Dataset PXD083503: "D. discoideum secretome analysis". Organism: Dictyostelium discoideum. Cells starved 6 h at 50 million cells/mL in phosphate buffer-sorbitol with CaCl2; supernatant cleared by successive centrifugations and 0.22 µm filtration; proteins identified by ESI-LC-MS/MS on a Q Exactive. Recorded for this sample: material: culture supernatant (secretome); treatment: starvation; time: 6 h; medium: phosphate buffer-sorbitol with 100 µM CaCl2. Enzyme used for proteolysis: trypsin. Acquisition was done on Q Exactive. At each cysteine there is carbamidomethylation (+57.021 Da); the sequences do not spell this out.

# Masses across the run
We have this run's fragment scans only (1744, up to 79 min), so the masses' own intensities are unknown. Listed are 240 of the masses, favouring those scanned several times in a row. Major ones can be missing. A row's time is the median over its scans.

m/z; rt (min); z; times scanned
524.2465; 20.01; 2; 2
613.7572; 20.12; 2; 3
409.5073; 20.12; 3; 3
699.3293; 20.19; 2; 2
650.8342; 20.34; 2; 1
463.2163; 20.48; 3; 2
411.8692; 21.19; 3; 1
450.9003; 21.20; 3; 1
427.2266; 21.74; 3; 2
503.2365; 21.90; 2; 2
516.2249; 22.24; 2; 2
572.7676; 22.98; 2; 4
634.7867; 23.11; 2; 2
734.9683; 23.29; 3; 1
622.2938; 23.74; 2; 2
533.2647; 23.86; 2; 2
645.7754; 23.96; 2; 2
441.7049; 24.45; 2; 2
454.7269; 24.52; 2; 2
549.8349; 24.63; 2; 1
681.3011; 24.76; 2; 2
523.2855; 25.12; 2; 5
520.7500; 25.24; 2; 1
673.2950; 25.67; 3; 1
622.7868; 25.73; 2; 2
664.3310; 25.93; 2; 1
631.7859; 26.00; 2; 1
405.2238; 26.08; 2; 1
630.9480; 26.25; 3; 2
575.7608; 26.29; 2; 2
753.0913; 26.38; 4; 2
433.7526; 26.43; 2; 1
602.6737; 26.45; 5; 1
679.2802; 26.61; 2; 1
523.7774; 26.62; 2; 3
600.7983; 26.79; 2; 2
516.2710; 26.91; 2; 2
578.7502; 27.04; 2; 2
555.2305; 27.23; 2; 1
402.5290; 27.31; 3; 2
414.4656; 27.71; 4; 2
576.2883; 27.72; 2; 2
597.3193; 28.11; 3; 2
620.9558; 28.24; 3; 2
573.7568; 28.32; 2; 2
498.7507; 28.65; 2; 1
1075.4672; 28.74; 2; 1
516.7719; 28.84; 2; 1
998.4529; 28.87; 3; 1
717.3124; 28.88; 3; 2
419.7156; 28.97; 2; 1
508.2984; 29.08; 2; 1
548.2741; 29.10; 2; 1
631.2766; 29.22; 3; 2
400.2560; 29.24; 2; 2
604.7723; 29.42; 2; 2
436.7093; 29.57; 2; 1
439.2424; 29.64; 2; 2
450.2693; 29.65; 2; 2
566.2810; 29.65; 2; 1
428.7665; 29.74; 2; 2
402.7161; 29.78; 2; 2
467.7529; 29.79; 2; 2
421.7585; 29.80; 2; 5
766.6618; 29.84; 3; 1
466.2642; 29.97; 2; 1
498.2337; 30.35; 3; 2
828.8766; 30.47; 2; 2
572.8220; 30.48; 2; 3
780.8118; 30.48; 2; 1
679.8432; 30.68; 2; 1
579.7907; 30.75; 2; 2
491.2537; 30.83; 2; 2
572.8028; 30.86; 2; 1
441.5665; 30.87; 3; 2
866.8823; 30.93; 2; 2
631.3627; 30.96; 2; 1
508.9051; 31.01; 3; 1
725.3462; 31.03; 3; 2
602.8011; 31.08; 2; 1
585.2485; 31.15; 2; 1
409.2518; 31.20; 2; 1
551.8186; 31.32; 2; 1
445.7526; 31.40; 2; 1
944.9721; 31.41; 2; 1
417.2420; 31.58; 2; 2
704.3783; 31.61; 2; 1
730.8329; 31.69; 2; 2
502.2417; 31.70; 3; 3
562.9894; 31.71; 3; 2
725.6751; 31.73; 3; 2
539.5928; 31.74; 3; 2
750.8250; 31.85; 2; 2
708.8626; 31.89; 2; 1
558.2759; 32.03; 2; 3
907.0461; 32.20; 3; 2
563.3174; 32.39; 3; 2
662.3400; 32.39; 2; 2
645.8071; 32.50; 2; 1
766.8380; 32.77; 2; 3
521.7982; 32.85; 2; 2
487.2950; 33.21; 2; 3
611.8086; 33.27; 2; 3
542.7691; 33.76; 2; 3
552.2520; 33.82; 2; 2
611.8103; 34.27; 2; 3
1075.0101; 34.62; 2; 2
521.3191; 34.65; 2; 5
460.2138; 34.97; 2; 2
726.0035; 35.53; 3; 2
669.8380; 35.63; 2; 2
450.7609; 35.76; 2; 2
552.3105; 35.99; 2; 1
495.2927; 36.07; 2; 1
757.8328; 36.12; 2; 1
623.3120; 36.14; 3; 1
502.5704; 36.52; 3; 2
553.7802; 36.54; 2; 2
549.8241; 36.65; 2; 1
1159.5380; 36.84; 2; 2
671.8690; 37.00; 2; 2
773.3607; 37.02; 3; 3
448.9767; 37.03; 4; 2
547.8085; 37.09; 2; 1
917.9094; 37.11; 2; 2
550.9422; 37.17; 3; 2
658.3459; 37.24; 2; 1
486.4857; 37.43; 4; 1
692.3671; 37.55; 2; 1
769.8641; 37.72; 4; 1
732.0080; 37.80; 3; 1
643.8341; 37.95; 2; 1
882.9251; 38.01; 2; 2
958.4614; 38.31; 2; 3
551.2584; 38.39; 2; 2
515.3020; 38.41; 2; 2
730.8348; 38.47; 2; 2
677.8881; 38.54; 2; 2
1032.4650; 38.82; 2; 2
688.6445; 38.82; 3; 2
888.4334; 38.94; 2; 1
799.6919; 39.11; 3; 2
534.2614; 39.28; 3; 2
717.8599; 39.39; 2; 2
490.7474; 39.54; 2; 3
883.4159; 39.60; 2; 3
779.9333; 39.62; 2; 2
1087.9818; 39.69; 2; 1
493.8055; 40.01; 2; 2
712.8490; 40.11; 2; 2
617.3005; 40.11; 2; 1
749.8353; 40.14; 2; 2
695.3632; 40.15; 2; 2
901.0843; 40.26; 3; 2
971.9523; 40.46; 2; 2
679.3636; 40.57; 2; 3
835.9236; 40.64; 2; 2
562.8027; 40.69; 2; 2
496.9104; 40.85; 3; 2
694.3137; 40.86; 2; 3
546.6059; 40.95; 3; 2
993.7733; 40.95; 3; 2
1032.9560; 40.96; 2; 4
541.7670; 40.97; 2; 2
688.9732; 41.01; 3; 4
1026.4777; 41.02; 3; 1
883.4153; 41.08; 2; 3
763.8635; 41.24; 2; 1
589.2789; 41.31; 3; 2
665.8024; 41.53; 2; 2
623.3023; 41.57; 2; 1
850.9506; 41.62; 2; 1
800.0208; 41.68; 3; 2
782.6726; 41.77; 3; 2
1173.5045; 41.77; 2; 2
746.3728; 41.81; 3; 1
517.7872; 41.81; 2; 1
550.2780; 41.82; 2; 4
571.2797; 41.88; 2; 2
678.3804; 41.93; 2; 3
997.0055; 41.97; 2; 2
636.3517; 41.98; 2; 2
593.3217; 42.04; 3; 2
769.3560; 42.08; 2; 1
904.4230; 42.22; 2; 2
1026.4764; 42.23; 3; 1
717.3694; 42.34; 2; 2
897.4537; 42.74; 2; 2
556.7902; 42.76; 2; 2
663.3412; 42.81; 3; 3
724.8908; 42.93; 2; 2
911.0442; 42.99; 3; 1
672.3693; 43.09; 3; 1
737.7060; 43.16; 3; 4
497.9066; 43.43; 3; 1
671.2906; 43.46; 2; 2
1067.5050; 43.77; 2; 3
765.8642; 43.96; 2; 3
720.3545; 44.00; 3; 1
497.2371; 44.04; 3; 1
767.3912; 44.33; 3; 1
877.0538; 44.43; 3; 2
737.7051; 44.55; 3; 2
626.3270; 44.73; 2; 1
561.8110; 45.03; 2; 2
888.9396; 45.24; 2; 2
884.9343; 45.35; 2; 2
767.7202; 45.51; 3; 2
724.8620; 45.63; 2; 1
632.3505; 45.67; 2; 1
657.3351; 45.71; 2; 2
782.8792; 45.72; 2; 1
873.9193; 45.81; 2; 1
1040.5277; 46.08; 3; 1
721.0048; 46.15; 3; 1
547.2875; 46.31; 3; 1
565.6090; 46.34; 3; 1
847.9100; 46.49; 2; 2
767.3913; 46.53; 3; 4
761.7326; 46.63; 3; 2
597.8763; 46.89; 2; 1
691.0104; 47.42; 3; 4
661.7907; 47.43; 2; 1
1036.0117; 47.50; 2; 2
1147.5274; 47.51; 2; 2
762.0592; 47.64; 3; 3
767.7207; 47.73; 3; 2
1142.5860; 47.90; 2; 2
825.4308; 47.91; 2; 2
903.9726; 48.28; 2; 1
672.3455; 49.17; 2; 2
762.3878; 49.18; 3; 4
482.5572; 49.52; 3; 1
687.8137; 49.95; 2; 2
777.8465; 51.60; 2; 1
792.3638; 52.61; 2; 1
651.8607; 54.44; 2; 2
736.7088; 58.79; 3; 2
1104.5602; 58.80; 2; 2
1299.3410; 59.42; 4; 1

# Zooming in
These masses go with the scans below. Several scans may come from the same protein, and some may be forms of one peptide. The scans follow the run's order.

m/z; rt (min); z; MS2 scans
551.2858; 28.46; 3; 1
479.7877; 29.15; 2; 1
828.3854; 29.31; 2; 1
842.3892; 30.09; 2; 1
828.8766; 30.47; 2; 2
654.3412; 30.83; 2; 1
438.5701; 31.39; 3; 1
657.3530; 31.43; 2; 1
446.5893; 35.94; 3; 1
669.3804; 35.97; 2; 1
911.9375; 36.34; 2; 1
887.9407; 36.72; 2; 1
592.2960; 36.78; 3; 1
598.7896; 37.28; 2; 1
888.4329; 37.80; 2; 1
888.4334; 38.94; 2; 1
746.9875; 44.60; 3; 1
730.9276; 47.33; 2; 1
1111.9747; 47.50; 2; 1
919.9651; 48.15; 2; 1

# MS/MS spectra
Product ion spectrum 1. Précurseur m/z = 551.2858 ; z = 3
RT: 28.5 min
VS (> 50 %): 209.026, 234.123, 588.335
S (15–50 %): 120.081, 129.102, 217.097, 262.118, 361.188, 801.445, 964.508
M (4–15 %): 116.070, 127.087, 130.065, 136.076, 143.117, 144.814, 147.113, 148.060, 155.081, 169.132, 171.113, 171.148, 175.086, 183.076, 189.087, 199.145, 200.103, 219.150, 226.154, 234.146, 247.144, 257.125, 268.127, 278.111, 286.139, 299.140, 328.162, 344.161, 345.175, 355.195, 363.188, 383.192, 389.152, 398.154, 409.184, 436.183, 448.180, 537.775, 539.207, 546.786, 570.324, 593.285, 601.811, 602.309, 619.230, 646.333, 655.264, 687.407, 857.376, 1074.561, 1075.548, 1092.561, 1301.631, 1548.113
Annotation:
- 147.113: y1 +K
- 234.146: y2 +S
- 363.188: y3 +E
- 588.335: y5 +PK
- 687.407: y6 +V
- 801.445: y7 +N
- 964.508: y8 +Y
- 1092.561: y9 +Q
- 546.786: y9^2
- 646.333: y11^2 +AQ
- 262.118: b2 +NF
- 361.188: b3 +V
- 129.102: y1-H2O
- 345.175: y3-H2O
- 570.324: y5-H2O
- 1074.561: y9-H2O
- 1075.548: y9-NH3
- 537.775: y9-H2O^2
- 601.811: y10-H2O^2
- 602.309: y10-NH3^2
- 344.161: b3-NH3
- 234.123: a2
- 143.117: int. VA-CO
- 171.113: int. VA
- 200.103: int. AQ
- 219.150: int. FV-CO
- 226.154: int. PK
- 247.144: int. FV
- 257.125: int. QQ
- 278.111: int. YN
- 328.162: int. AQQ
- 355.195: int. PKE
- 120.081: imm(F)
- 136.076: imm(Y)
Matches:
#1 NFVAQQYNVPKESK (firm, 99%)

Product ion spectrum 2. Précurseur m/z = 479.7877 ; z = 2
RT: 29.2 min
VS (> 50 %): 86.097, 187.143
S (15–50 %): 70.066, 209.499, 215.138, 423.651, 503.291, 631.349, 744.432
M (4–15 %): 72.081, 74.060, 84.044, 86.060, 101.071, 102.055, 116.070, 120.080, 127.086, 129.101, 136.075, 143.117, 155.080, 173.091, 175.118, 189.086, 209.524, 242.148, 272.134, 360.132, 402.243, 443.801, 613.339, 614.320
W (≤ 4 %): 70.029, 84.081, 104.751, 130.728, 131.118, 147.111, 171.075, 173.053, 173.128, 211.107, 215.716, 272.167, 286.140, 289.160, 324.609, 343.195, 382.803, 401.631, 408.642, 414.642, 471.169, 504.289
Annotation:
- 175.118: y1 +R
- 289.160: y2 +N
- 402.243: y3 +I
- 503.291: y4 +T
- 631.349: y5 +Q
- 744.432: y6 +I
- 215.138: b2 +TI
- 272.134: y2-NH3
- 613.339: y5-H2O
- 614.320: y5-NH3
- 74.060: a1
- 187.143: a2
- 242.148: int. IQ
- 343.195: int. IQT
- 84.044: imm(Q-NH3)
- 86.097: imm(L/I)
- 101.071: imm(Q)
Matches:
#1 TIIQTINR (firm, 99%)

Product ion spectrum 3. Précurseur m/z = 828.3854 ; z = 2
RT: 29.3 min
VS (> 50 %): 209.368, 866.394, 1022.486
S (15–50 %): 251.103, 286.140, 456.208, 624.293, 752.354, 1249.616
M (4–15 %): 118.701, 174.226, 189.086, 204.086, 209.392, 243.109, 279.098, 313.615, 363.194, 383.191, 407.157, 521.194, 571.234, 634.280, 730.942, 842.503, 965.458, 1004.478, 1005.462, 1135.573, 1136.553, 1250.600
Annotation:
- 363.194: y3 +STR
- 624.293: y6 +SSS
- 752.354: y8 +GA
- 866.394: y9 +N
- 965.458: y10 +V
- 1022.486: y11 +G
- 1135.573: y12 +L
- 1249.616: y13 +N
- 279.098: b2 +DY
- 407.157: b3 +Q
- 521.194: b4 +N
- 634.280: b5 +L
- 1004.478: y11-H2O
- 1005.462: y11-NH3
- 251.103: a2
- 189.086: int. ST
- 243.109: int. QN
Matches:
#1 DYQNLGVNGASSSSTR (firm, 99%)

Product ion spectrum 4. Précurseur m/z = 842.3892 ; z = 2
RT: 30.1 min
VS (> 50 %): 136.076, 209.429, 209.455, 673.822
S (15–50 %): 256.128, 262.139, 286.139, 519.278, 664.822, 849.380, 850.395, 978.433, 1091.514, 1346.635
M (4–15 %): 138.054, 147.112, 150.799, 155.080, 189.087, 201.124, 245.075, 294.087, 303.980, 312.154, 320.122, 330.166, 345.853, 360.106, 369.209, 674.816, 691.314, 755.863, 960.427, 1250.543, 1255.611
Annotation:
- 147.112: y1 +K
- 262.139: y2 +D
- 519.278: y5 +ASV
- 691.314: y7 +GD
- 849.380: y9 +GT
- 978.433: y10 +E
- 1091.514: y11 +I
- 1346.635: y14 +PGT
- 673.822: y14^2
- 960.427: y10-H2O
- 664.822: y14-H2O^2
- 320.122: b3-H2O
- 155.080: int. PG
- 256.128: int. PGT
- 369.209: int. PGTI
- 136.076: imm(Y)
Matches:
#1 SSYPGTIEGTGDASVDK (firm, 99%)

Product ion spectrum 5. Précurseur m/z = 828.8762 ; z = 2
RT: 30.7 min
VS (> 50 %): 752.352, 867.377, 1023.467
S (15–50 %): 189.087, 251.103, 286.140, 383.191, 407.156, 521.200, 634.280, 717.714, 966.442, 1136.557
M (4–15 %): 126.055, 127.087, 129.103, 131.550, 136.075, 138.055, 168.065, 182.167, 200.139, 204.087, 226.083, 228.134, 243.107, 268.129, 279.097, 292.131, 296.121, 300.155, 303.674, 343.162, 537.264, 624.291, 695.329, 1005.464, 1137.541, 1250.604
Relative to scan 3, this peptide measures about 0.98 Da heavier. Recurring here: scan 3's b2, b3, b4, b5, y6 and y8. Moved by the same mass: scan 3's y9 to 867.377, y10 to 966.442, y11 to 1023.467, y12 to 1136.557, y13 to 1250.604.
Annotation:
- 537.264: y5
- 624.291: y6 +S
- 695.329: y7 +A
- 752.352: y8 +G
- 867.377: y9 +N(deam)
- 966.442: y10 +V
- 1023.467: y11 +G
- 1136.557: y12 +L
- 1250.604: y13 +N
- 279.097: b2 +DY
- 407.156: b3 +Q
- 521.200: b4 +N
- 634.280: b5 +L
- 1005.464: y11-H2O
- 251.103: a2
- 189.087: int. ST
- 200.139: int. NL-CO
- 228.134: int. NL
- 243.107: int. QN
- 292.131: int. YQ
- 343.162: int. VN(deam)GA
- 136.075: imm(Y)
Matches:
#1 DYQNLGVN(deam)GASSSSTR (firm, 99%)

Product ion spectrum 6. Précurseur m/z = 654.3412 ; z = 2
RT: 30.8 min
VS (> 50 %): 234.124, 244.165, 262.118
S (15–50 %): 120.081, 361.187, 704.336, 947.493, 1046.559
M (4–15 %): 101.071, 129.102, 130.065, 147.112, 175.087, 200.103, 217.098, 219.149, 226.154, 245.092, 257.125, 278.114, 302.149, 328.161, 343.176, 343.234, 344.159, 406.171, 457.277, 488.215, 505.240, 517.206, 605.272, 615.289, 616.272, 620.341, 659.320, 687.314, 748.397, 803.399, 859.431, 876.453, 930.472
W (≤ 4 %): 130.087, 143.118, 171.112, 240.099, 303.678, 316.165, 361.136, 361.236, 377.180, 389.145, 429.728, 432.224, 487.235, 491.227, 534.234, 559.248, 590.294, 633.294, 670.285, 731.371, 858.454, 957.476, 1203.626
Compared with scan 1, this peptide measures about 344.17 Da lighter. Shared peaks include scan 1's b2, b3 and y1. Shifted by that mass: scan 1's y5 to 244.165 (y2 here), y6 to 343.234 (y3 here), y7 to 457.277 (y4 here), y8 to 620.341 (y5 here), y9 to 748.397 (y6 here).
Annotation:
- 147.112: y1 +K
- 244.165: y2 +P
- 343.234: y3 +V
- 457.277: y4 +N
- 620.341: y5 +Y
- 748.397: y6 +Q
- 876.453: y7 +Q
- 947.493: y8 +A
- 1046.559: y9 +V
- 262.118: b2 +NF
- 361.187: b3 +V
- 432.224: b4 +A
- 129.102: y1-H2O
- 130.087: y1-NH3
- 226.154: y2-H2O
- 731.371: y6-NH3
- 859.431: y7-NH3
- 930.472: y8-NH3
- 245.092: b2-NH3
- 343.176: b3-H2O
- 344.159: b3-NH3
- 234.124: a2
- 143.118: int. VA-CO
- 171.112: int. VA
- 200.103: int. AQ
- 257.125: int. QQ
- 278.114: int. YN
- 328.161: int. AQQ
- 377.180: int. YNV
- 406.171: int. QYN
- 491.227: int. AQQY
- 505.240: int. QYNV
- 534.234: int. QQYN
- 101.071: imm(Q)
- 120.081: imm(F)
Matches:
#1 NFVAQQYNVPK (firm, 99%)

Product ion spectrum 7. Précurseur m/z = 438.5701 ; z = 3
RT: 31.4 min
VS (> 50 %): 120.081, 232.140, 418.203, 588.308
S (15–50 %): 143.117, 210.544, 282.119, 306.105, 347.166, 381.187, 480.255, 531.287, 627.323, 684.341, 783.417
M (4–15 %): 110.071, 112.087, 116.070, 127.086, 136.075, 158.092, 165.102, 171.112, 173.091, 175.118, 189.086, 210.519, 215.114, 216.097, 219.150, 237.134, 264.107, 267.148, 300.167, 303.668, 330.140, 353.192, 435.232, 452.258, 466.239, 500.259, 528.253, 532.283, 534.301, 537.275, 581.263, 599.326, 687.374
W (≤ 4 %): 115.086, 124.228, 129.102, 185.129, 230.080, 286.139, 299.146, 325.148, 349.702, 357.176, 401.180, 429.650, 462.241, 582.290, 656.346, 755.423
Annotation:
- 175.118: y1 +R
- 232.140: y2 +G
- 347.166: y3 +D
- 418.203: y4 +A
- 531.287: y5 +L
- 588.308: y6 +G
- 687.374: y7 +V
- 282.119: b3 +GSH
- 381.187: b4 +V
- 480.255: b5 +V
- 627.323: b6 +F
- 783.417: b8 +VG
- 158.092: y1-NH3
- 215.114: y2-NH3
- 330.140: y3-NH3
- 401.180: y4-NH3
- 264.107: b3-H2O
- 462.241: b5-H2O
- 353.192: a4
- 452.258: a5
- 599.326: a6
- 143.117: int. GL-CO
- 171.112: int. GL
- 185.129: int. LA
- 237.134: int. HV
- 357.176: int. GLAD
- 110.071: imm(H)
- 112.087: imm(R-NH3)
- 120.081: imm(F)
Matches:
#1 GSHVVFVGLADGR (firm, 99%)

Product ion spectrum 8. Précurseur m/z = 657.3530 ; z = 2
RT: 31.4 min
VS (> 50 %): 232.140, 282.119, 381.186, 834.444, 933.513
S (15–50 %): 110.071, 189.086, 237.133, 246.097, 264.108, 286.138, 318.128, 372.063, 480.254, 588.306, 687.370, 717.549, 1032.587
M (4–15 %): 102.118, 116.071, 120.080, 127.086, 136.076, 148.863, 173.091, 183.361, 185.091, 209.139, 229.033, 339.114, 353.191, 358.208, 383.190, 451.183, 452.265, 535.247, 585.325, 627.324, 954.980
The same neutral mass as scan 7, in a different charge state and at about the same time. Shared peaks include that scan's b3, b4, b5, b6, y2, y6 and y7.
Annotation:
- 232.140: y2 +GR
- 588.306: y6
- 687.370: y7 +V
- 834.444: y8 +F
- 933.513: y9 +V
- 1032.587: y10 +V
- 585.325: y11^2 +H
- 282.119: b3 +GSH
- 381.186: b4 +V
- 480.254: b5 +V
- 627.324: b6 +F
- 264.108: b3-H2O
- 353.191: a4
- 209.139: int. HV-CO
- 237.133: int. HV
- 110.071: imm(H)
- 120.080: imm(F)
Matches:
#1 GSHVVFVGLADGR (firm, 99%)

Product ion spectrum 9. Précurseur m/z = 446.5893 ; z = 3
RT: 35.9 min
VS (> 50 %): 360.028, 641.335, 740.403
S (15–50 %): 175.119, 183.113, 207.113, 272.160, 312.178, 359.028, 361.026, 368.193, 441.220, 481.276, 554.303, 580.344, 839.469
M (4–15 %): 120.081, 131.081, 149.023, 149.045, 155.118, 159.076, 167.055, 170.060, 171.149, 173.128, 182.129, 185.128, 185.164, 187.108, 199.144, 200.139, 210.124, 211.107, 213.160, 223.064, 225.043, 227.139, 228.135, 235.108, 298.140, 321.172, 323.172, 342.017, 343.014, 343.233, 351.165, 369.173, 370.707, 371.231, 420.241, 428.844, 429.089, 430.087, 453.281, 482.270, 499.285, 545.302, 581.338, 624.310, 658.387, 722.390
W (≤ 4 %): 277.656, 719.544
Annotation:
- 175.119: y1 +R
- 312.178: y2 +H
- 441.220: y3 +E
- 554.303: y4 +L
- 277.656: y4^2
- 641.335: y5 +S
- 321.172: y5^2
- 740.403: y6 +V
- 370.707: y6^2
- 839.469: y7 +V
- 420.241: y7^2
- 228.135: b2 +QV
- 499.285: b5 +SAL
- 624.310: y5-NH3
- 722.390: y6-H2O
- 210.124: b2-H2O
- 211.107: b2-NH3
- 298.140: b3-NH3
- 368.193: b4-H2O
- 369.173: b4-NH3
- 481.276: b5-H2O
- 580.344: b6-H2O
- 200.139: a2
- 131.081: int. SA-CO
- 159.076: int. SA
- 171.149: int. VV-CO
- 185.128: int. AL
- 185.164: int. LV-CO
- 187.108: int. VS
- 199.144: int. VV
- 213.160: int. LV
- 272.160: int. SAL
- 371.231: int. VSAL
Matches:
#1 QVSALVVSLEHR (firm, 99%)

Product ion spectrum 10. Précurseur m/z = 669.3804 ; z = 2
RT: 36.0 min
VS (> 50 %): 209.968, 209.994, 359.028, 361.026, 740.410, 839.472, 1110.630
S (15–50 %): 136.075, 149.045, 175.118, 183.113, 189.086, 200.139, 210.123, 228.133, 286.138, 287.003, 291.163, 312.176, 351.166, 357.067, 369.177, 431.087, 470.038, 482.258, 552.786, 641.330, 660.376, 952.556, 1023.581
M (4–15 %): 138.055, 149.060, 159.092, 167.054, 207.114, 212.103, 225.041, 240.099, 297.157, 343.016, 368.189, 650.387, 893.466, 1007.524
Same neutral mass as scan 9, in a different charge state and at about the same time. The peaks in common include scan 9's b2, y1, y2, y5, y6 and y7.
Annotation:
- 175.118: y1 +R
- 312.176: y2 +H
- 641.330: y5 +SLE
- 740.410: y6 +V
- 839.472: y7 +V
- 952.556: y8 +L
- 1023.581: y9 +A
- 1110.630: y10 +S
- 228.133: b2 +QV
- 210.123: b2-H2O
- 297.157: b3-H2O
- 368.189: b4-H2O
- 369.177: b4-NH3
- 482.258: b5-NH3
- 200.139: a2
- 660.376: precursor-H2O^2
Matches:
#1 QVSALVVSLEHR (firm, 99%)

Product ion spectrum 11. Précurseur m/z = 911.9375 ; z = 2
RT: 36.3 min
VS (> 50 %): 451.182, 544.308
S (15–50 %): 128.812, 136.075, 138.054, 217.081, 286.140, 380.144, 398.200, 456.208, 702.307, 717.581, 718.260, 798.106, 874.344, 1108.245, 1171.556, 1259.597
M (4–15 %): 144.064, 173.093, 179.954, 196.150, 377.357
Annotation:
- 544.308: y5
- 1259.597: y11
- 217.081: b2 +TD
- 380.144: b3 +Y
- 451.182: b4 +A
- 398.200: int. PSNV
- 136.075: imm(Y)
Matches:
#1 TDYAIAQCDQLPSNVK (good, 90%)

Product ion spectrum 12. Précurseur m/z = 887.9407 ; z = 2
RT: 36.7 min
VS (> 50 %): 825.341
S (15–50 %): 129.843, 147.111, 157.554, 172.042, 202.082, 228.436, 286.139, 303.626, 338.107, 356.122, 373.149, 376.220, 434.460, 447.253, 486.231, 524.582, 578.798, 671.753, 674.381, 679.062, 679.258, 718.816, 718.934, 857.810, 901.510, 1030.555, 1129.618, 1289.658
Annotation:
- 147.111: y1 +K
- 376.220: y3 +TQ
- 447.253: y4 +A
- 674.381: y6 +NI
- 901.510: y8 +NI
- 1030.555: y9 +E
- 1129.618: y10 +V
- 1289.658: y11 +C
- 202.082: b2 +SN
- 373.149: b4 +GN
- 486.231: b5 +L
- 356.122: b4-NH3
Matches:
#1 SNGNLCVENINIATQK (firm, 99%)

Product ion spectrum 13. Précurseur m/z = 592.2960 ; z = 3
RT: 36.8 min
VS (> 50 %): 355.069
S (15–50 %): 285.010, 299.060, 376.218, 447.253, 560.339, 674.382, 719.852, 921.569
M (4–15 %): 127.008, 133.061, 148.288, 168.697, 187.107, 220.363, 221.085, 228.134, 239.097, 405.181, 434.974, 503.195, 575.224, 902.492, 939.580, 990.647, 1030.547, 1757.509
Same neutral mass as scan 12, at another charge and at about the same time. Recurring here: that scan's y3, y4, y6 and y9.
Annotation:
- 376.218: y3 +TQK
- 447.253: y4 +A
- 560.339: y5 +I
- 674.382: y6 +N
- 1030.547: y9 +ENI
Matches:
#1 SNGNLCVENINIATQK (good, 90%)

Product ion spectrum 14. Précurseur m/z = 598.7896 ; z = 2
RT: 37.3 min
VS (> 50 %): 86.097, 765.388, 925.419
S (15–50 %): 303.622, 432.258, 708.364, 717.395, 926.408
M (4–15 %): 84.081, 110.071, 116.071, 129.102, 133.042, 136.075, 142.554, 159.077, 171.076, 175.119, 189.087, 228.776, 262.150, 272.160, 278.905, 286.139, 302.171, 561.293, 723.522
Annotation:
- 175.119: y1 +R
- 262.150: y2 +S
- 432.258: y4 +GI
- 561.293: y5 +E
- 708.364: y6 +F
- 765.388: y7 +G
- 925.419: y8 +C
- 159.077: b2 +TG
- 272.160: b3 +I
- 86.097: imm(L/I)
- 133.042: imm(C(cam))
Matches:
#1 TGICGFEGISR (firm, 99%)

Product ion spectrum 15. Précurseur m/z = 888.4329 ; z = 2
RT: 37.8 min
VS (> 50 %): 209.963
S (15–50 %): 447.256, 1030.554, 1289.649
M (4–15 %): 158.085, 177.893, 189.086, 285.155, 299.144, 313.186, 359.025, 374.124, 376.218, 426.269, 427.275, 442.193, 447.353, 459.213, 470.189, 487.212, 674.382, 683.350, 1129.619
Relative to scan 12, the neutral mass is about 0.98 Da heavier. Shared peaks include scan 12's y3, y4, y6, y9, y10 and y11. Shifted by that mass: that scan's b5 to 487.212.
Annotation:
- 376.218: y3 +TQK
- 447.256: y4 +A
- 674.382: y6 +NI
- 1030.554: y9 +ENI
- 1129.619: y10 +V
- 1289.649: y11 +C
- 487.212: b5
- 470.189: b5-NH3
- 285.155: int. GNL
Matches:
#1 SN(deam)GNLCVENINIATQK (good, 85%)

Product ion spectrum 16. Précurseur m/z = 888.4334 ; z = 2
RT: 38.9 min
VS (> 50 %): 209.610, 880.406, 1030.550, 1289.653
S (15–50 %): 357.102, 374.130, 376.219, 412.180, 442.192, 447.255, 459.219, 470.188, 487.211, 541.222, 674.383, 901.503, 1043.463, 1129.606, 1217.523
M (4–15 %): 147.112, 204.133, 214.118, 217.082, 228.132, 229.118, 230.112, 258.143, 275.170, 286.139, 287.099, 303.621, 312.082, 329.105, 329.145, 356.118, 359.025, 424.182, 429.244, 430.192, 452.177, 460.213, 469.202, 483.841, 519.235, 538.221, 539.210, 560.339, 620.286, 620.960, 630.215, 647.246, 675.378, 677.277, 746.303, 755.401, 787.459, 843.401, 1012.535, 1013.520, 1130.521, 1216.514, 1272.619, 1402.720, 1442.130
The same precursor as scan 15. Recurring here: scan 15's b5, y3, y4, y6, y9, y10 and y11.
Annotation:
- 147.112: y1 +K
- 275.170: y2 +Q
- 376.219: y3 +T
- 447.255: y4 +A
- 560.339: y5 +I
- 674.383: y6 +N
- 787.459: y7 +I
- 901.503: y8 +N
- 1030.550: y9 +E
- 1129.606: y10 +V
- 1289.653: y11 +C
- 1402.720: y12 +L
- 374.130: b4
- 487.211: b5 +L
- 647.246: b6 +C
- 746.303: b7 +V
- 1216.514: b11
- 258.143: y2-NH3
- 429.244: y4-H2O
- 1012.535: y9-H2O
- 1013.520: y9-NH3
- 1272.619: y11-NH3
- 356.118: b4-H2O
- 357.102: b4-NH3
- 469.202: b5-H2O
- 470.188: b5-NH3
- 630.215: b6-NH3
- 459.219: a5
- 228.132: int. NL
- 229.118: int. VE
- 230.112: int. TQ
- 287.099: int. N(deam)GN
Matches:
#1 SN(deam)GNLCVENINIATQK (firm, 98%)

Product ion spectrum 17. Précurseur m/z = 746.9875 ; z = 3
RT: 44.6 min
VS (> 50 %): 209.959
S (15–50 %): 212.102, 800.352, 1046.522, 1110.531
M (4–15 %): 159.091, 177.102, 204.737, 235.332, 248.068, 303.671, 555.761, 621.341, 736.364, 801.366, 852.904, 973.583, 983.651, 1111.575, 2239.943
Annotation:
- 800.352: y6
- 1110.531: y9 +PNV
- 555.761: y9^2
- 248.068: b2 +SC
- 736.364: y6-CH4SO
- 1046.522: y9-CH4SO
- 159.091: imm(W)
Matches:
#1 SCYTGWDTSAPNVDSM(ox)YLR (tentative, 60%)

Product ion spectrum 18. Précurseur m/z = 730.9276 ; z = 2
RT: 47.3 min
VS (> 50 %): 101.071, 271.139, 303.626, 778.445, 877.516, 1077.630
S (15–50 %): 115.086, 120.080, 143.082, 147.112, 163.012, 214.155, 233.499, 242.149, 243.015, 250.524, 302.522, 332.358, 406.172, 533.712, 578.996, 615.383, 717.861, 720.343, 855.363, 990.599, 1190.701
Annotation:
- 147.112: y1 +K
- 615.383: y5
- 778.445: y6 +Y
- 877.516: y7 +V
- 990.599: y8 +L
- 1077.630: y9 +S
- 1190.701: y10 +L
- 143.082: b2 +AA
- 271.139: b3 +Q
- 115.086: a2
- 214.155: int. QL-CO
- 242.149: int. QL
- 406.172: int. YNQ
- 101.071: imm(Q)
Matches:
#1 AAQLSLVYNQLIK (firm, 99%)

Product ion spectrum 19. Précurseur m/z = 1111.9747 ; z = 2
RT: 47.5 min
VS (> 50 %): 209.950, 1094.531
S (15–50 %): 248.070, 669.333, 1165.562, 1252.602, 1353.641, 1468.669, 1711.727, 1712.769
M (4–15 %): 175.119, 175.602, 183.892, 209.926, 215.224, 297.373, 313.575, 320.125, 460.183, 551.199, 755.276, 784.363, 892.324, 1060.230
Annotation:
- 175.119: y1 +R
- 669.333: y5
- 784.363: y6 +D
- 1094.531: y9 +PNV
- 1165.562: y10 +A
- 1252.602: y11 +S
- 1353.641: y12 +T
- 1468.669: y13 +D
- 248.070: b2 +SC
- 755.276: b6
- 551.199: b5-H2O
- 460.183: int. TGWD
Matches:
#1 SCYTGWDTSAPNVDSMYLR (firm, 99%)

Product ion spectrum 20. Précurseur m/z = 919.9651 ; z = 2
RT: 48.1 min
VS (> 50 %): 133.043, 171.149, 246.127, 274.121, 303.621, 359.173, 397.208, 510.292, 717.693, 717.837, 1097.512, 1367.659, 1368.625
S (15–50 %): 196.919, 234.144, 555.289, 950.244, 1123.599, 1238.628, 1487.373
Annotation:
- 234.144: y2 +SK
- 397.208: y3 +Y
- 510.292: y4 +I
- 1123.599: y10
- 1238.628: y11 +D
- 1367.659: y12 +E
- 359.173: b3 +VVC
- 171.149: a2
- 133.043: imm(C(cam))
Matches:
#1 VVCLEDGSIENIIYSK (good, 90%)

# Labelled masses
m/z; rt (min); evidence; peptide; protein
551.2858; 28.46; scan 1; NFVAQQYNVPKESK; Serine protease K12H4.7 (Q54CF7)
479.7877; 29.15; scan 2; TIIQTINR; Saposin B-type domain-containing protein (Q86B07)
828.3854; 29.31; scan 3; DYQNLGVNGASSSSTR; Saposin B-type domain-containing protein (Q86B07)
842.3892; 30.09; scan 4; SSYPGTIEGTGDASVDK; Saposin B-type domain-containing protein (Q86B07)
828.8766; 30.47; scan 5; DYQNLGVN(deam)GASSSSTR; Saposin B-type domain-containing protein (Q86B07)
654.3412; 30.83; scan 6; NFVAQQYNVPK; Serine protease K12H4.7 (Q54CF7)
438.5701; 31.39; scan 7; GSHVVFVGLADGR; Saposin B-type domain-containing protein (Q86B07)
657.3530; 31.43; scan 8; GSHVVFVGLADGR; Saposin B-type domain-containing protein (Q86B07)
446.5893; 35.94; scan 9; QVSALVVSLEHR; Serine protease K12H4.7 (Q54CF7)
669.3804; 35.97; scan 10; QVSALVVSLEHR; Serine protease K12H4.7 (Q54CF7)
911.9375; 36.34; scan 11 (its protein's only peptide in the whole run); TDYAIAQCDQLPSNVK; Carbohydrate-binding domain-containing protein (Q54BC0) (rests on one peptide)
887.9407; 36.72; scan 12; SNGNLCVENINIATQK; Serine protease K12H4.7 (Q54CF7)
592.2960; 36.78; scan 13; SNGNLCVENINIATQK; Serine protease K12H4.7 (Q54CF7)
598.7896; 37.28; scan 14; TGICGFEGISR; Uncharacterized protein (Q54LZ4)
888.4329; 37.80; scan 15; SN(deam)GNLCVENINIATQK; Serine protease K12H4.7 (Q54CF7)
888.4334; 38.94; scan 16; SN(deam)GNLCVENINIATQK; Serine protease K12H4.7 (Q54CF7)
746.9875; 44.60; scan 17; SCYTGWDTSAPNVDSM(ox)YLR (uncertain); Saposin B-type domain-containing protein (Q86B07), if the peptide is right
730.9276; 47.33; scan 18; AAQLSLVYNQLIK; Saposin B-type domain-containing protein (Q86B07)
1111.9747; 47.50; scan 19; SCYTGWDTSAPNVDSMYLR; Saposin B-type domain-containing protein (Q86B07)
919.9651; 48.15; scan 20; VVCLEDGSIENIIYSK; Uncharacterized protein (Q54LZ4)

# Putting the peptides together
- Scans 1, 6, 9, 10, 12, 13, 15 and 16: 4 peptides of Serine protease K12H4.7 (DDB_G0293014, Q54CF7). These scans cover residues 112-123, 156-169 and 225-240 of its 486 residues.
- Scans 2, 3, 4, 5, 7, 8, 18 and 19: 6 peptides of Saposin B-type domain-containing protein (DDB_G0272785, Q86B07). These scans cover residues 209-225, 298-316, 327-350, 403-415 and 465-477 of its 564 residues. Scan 17 may belong here too.
- Scans 14 and 20: 2 peptides of Uncharacterized protein (DDB_G0286291, Q54LZ4). These scans cover residues 64-90 of its 215 residues.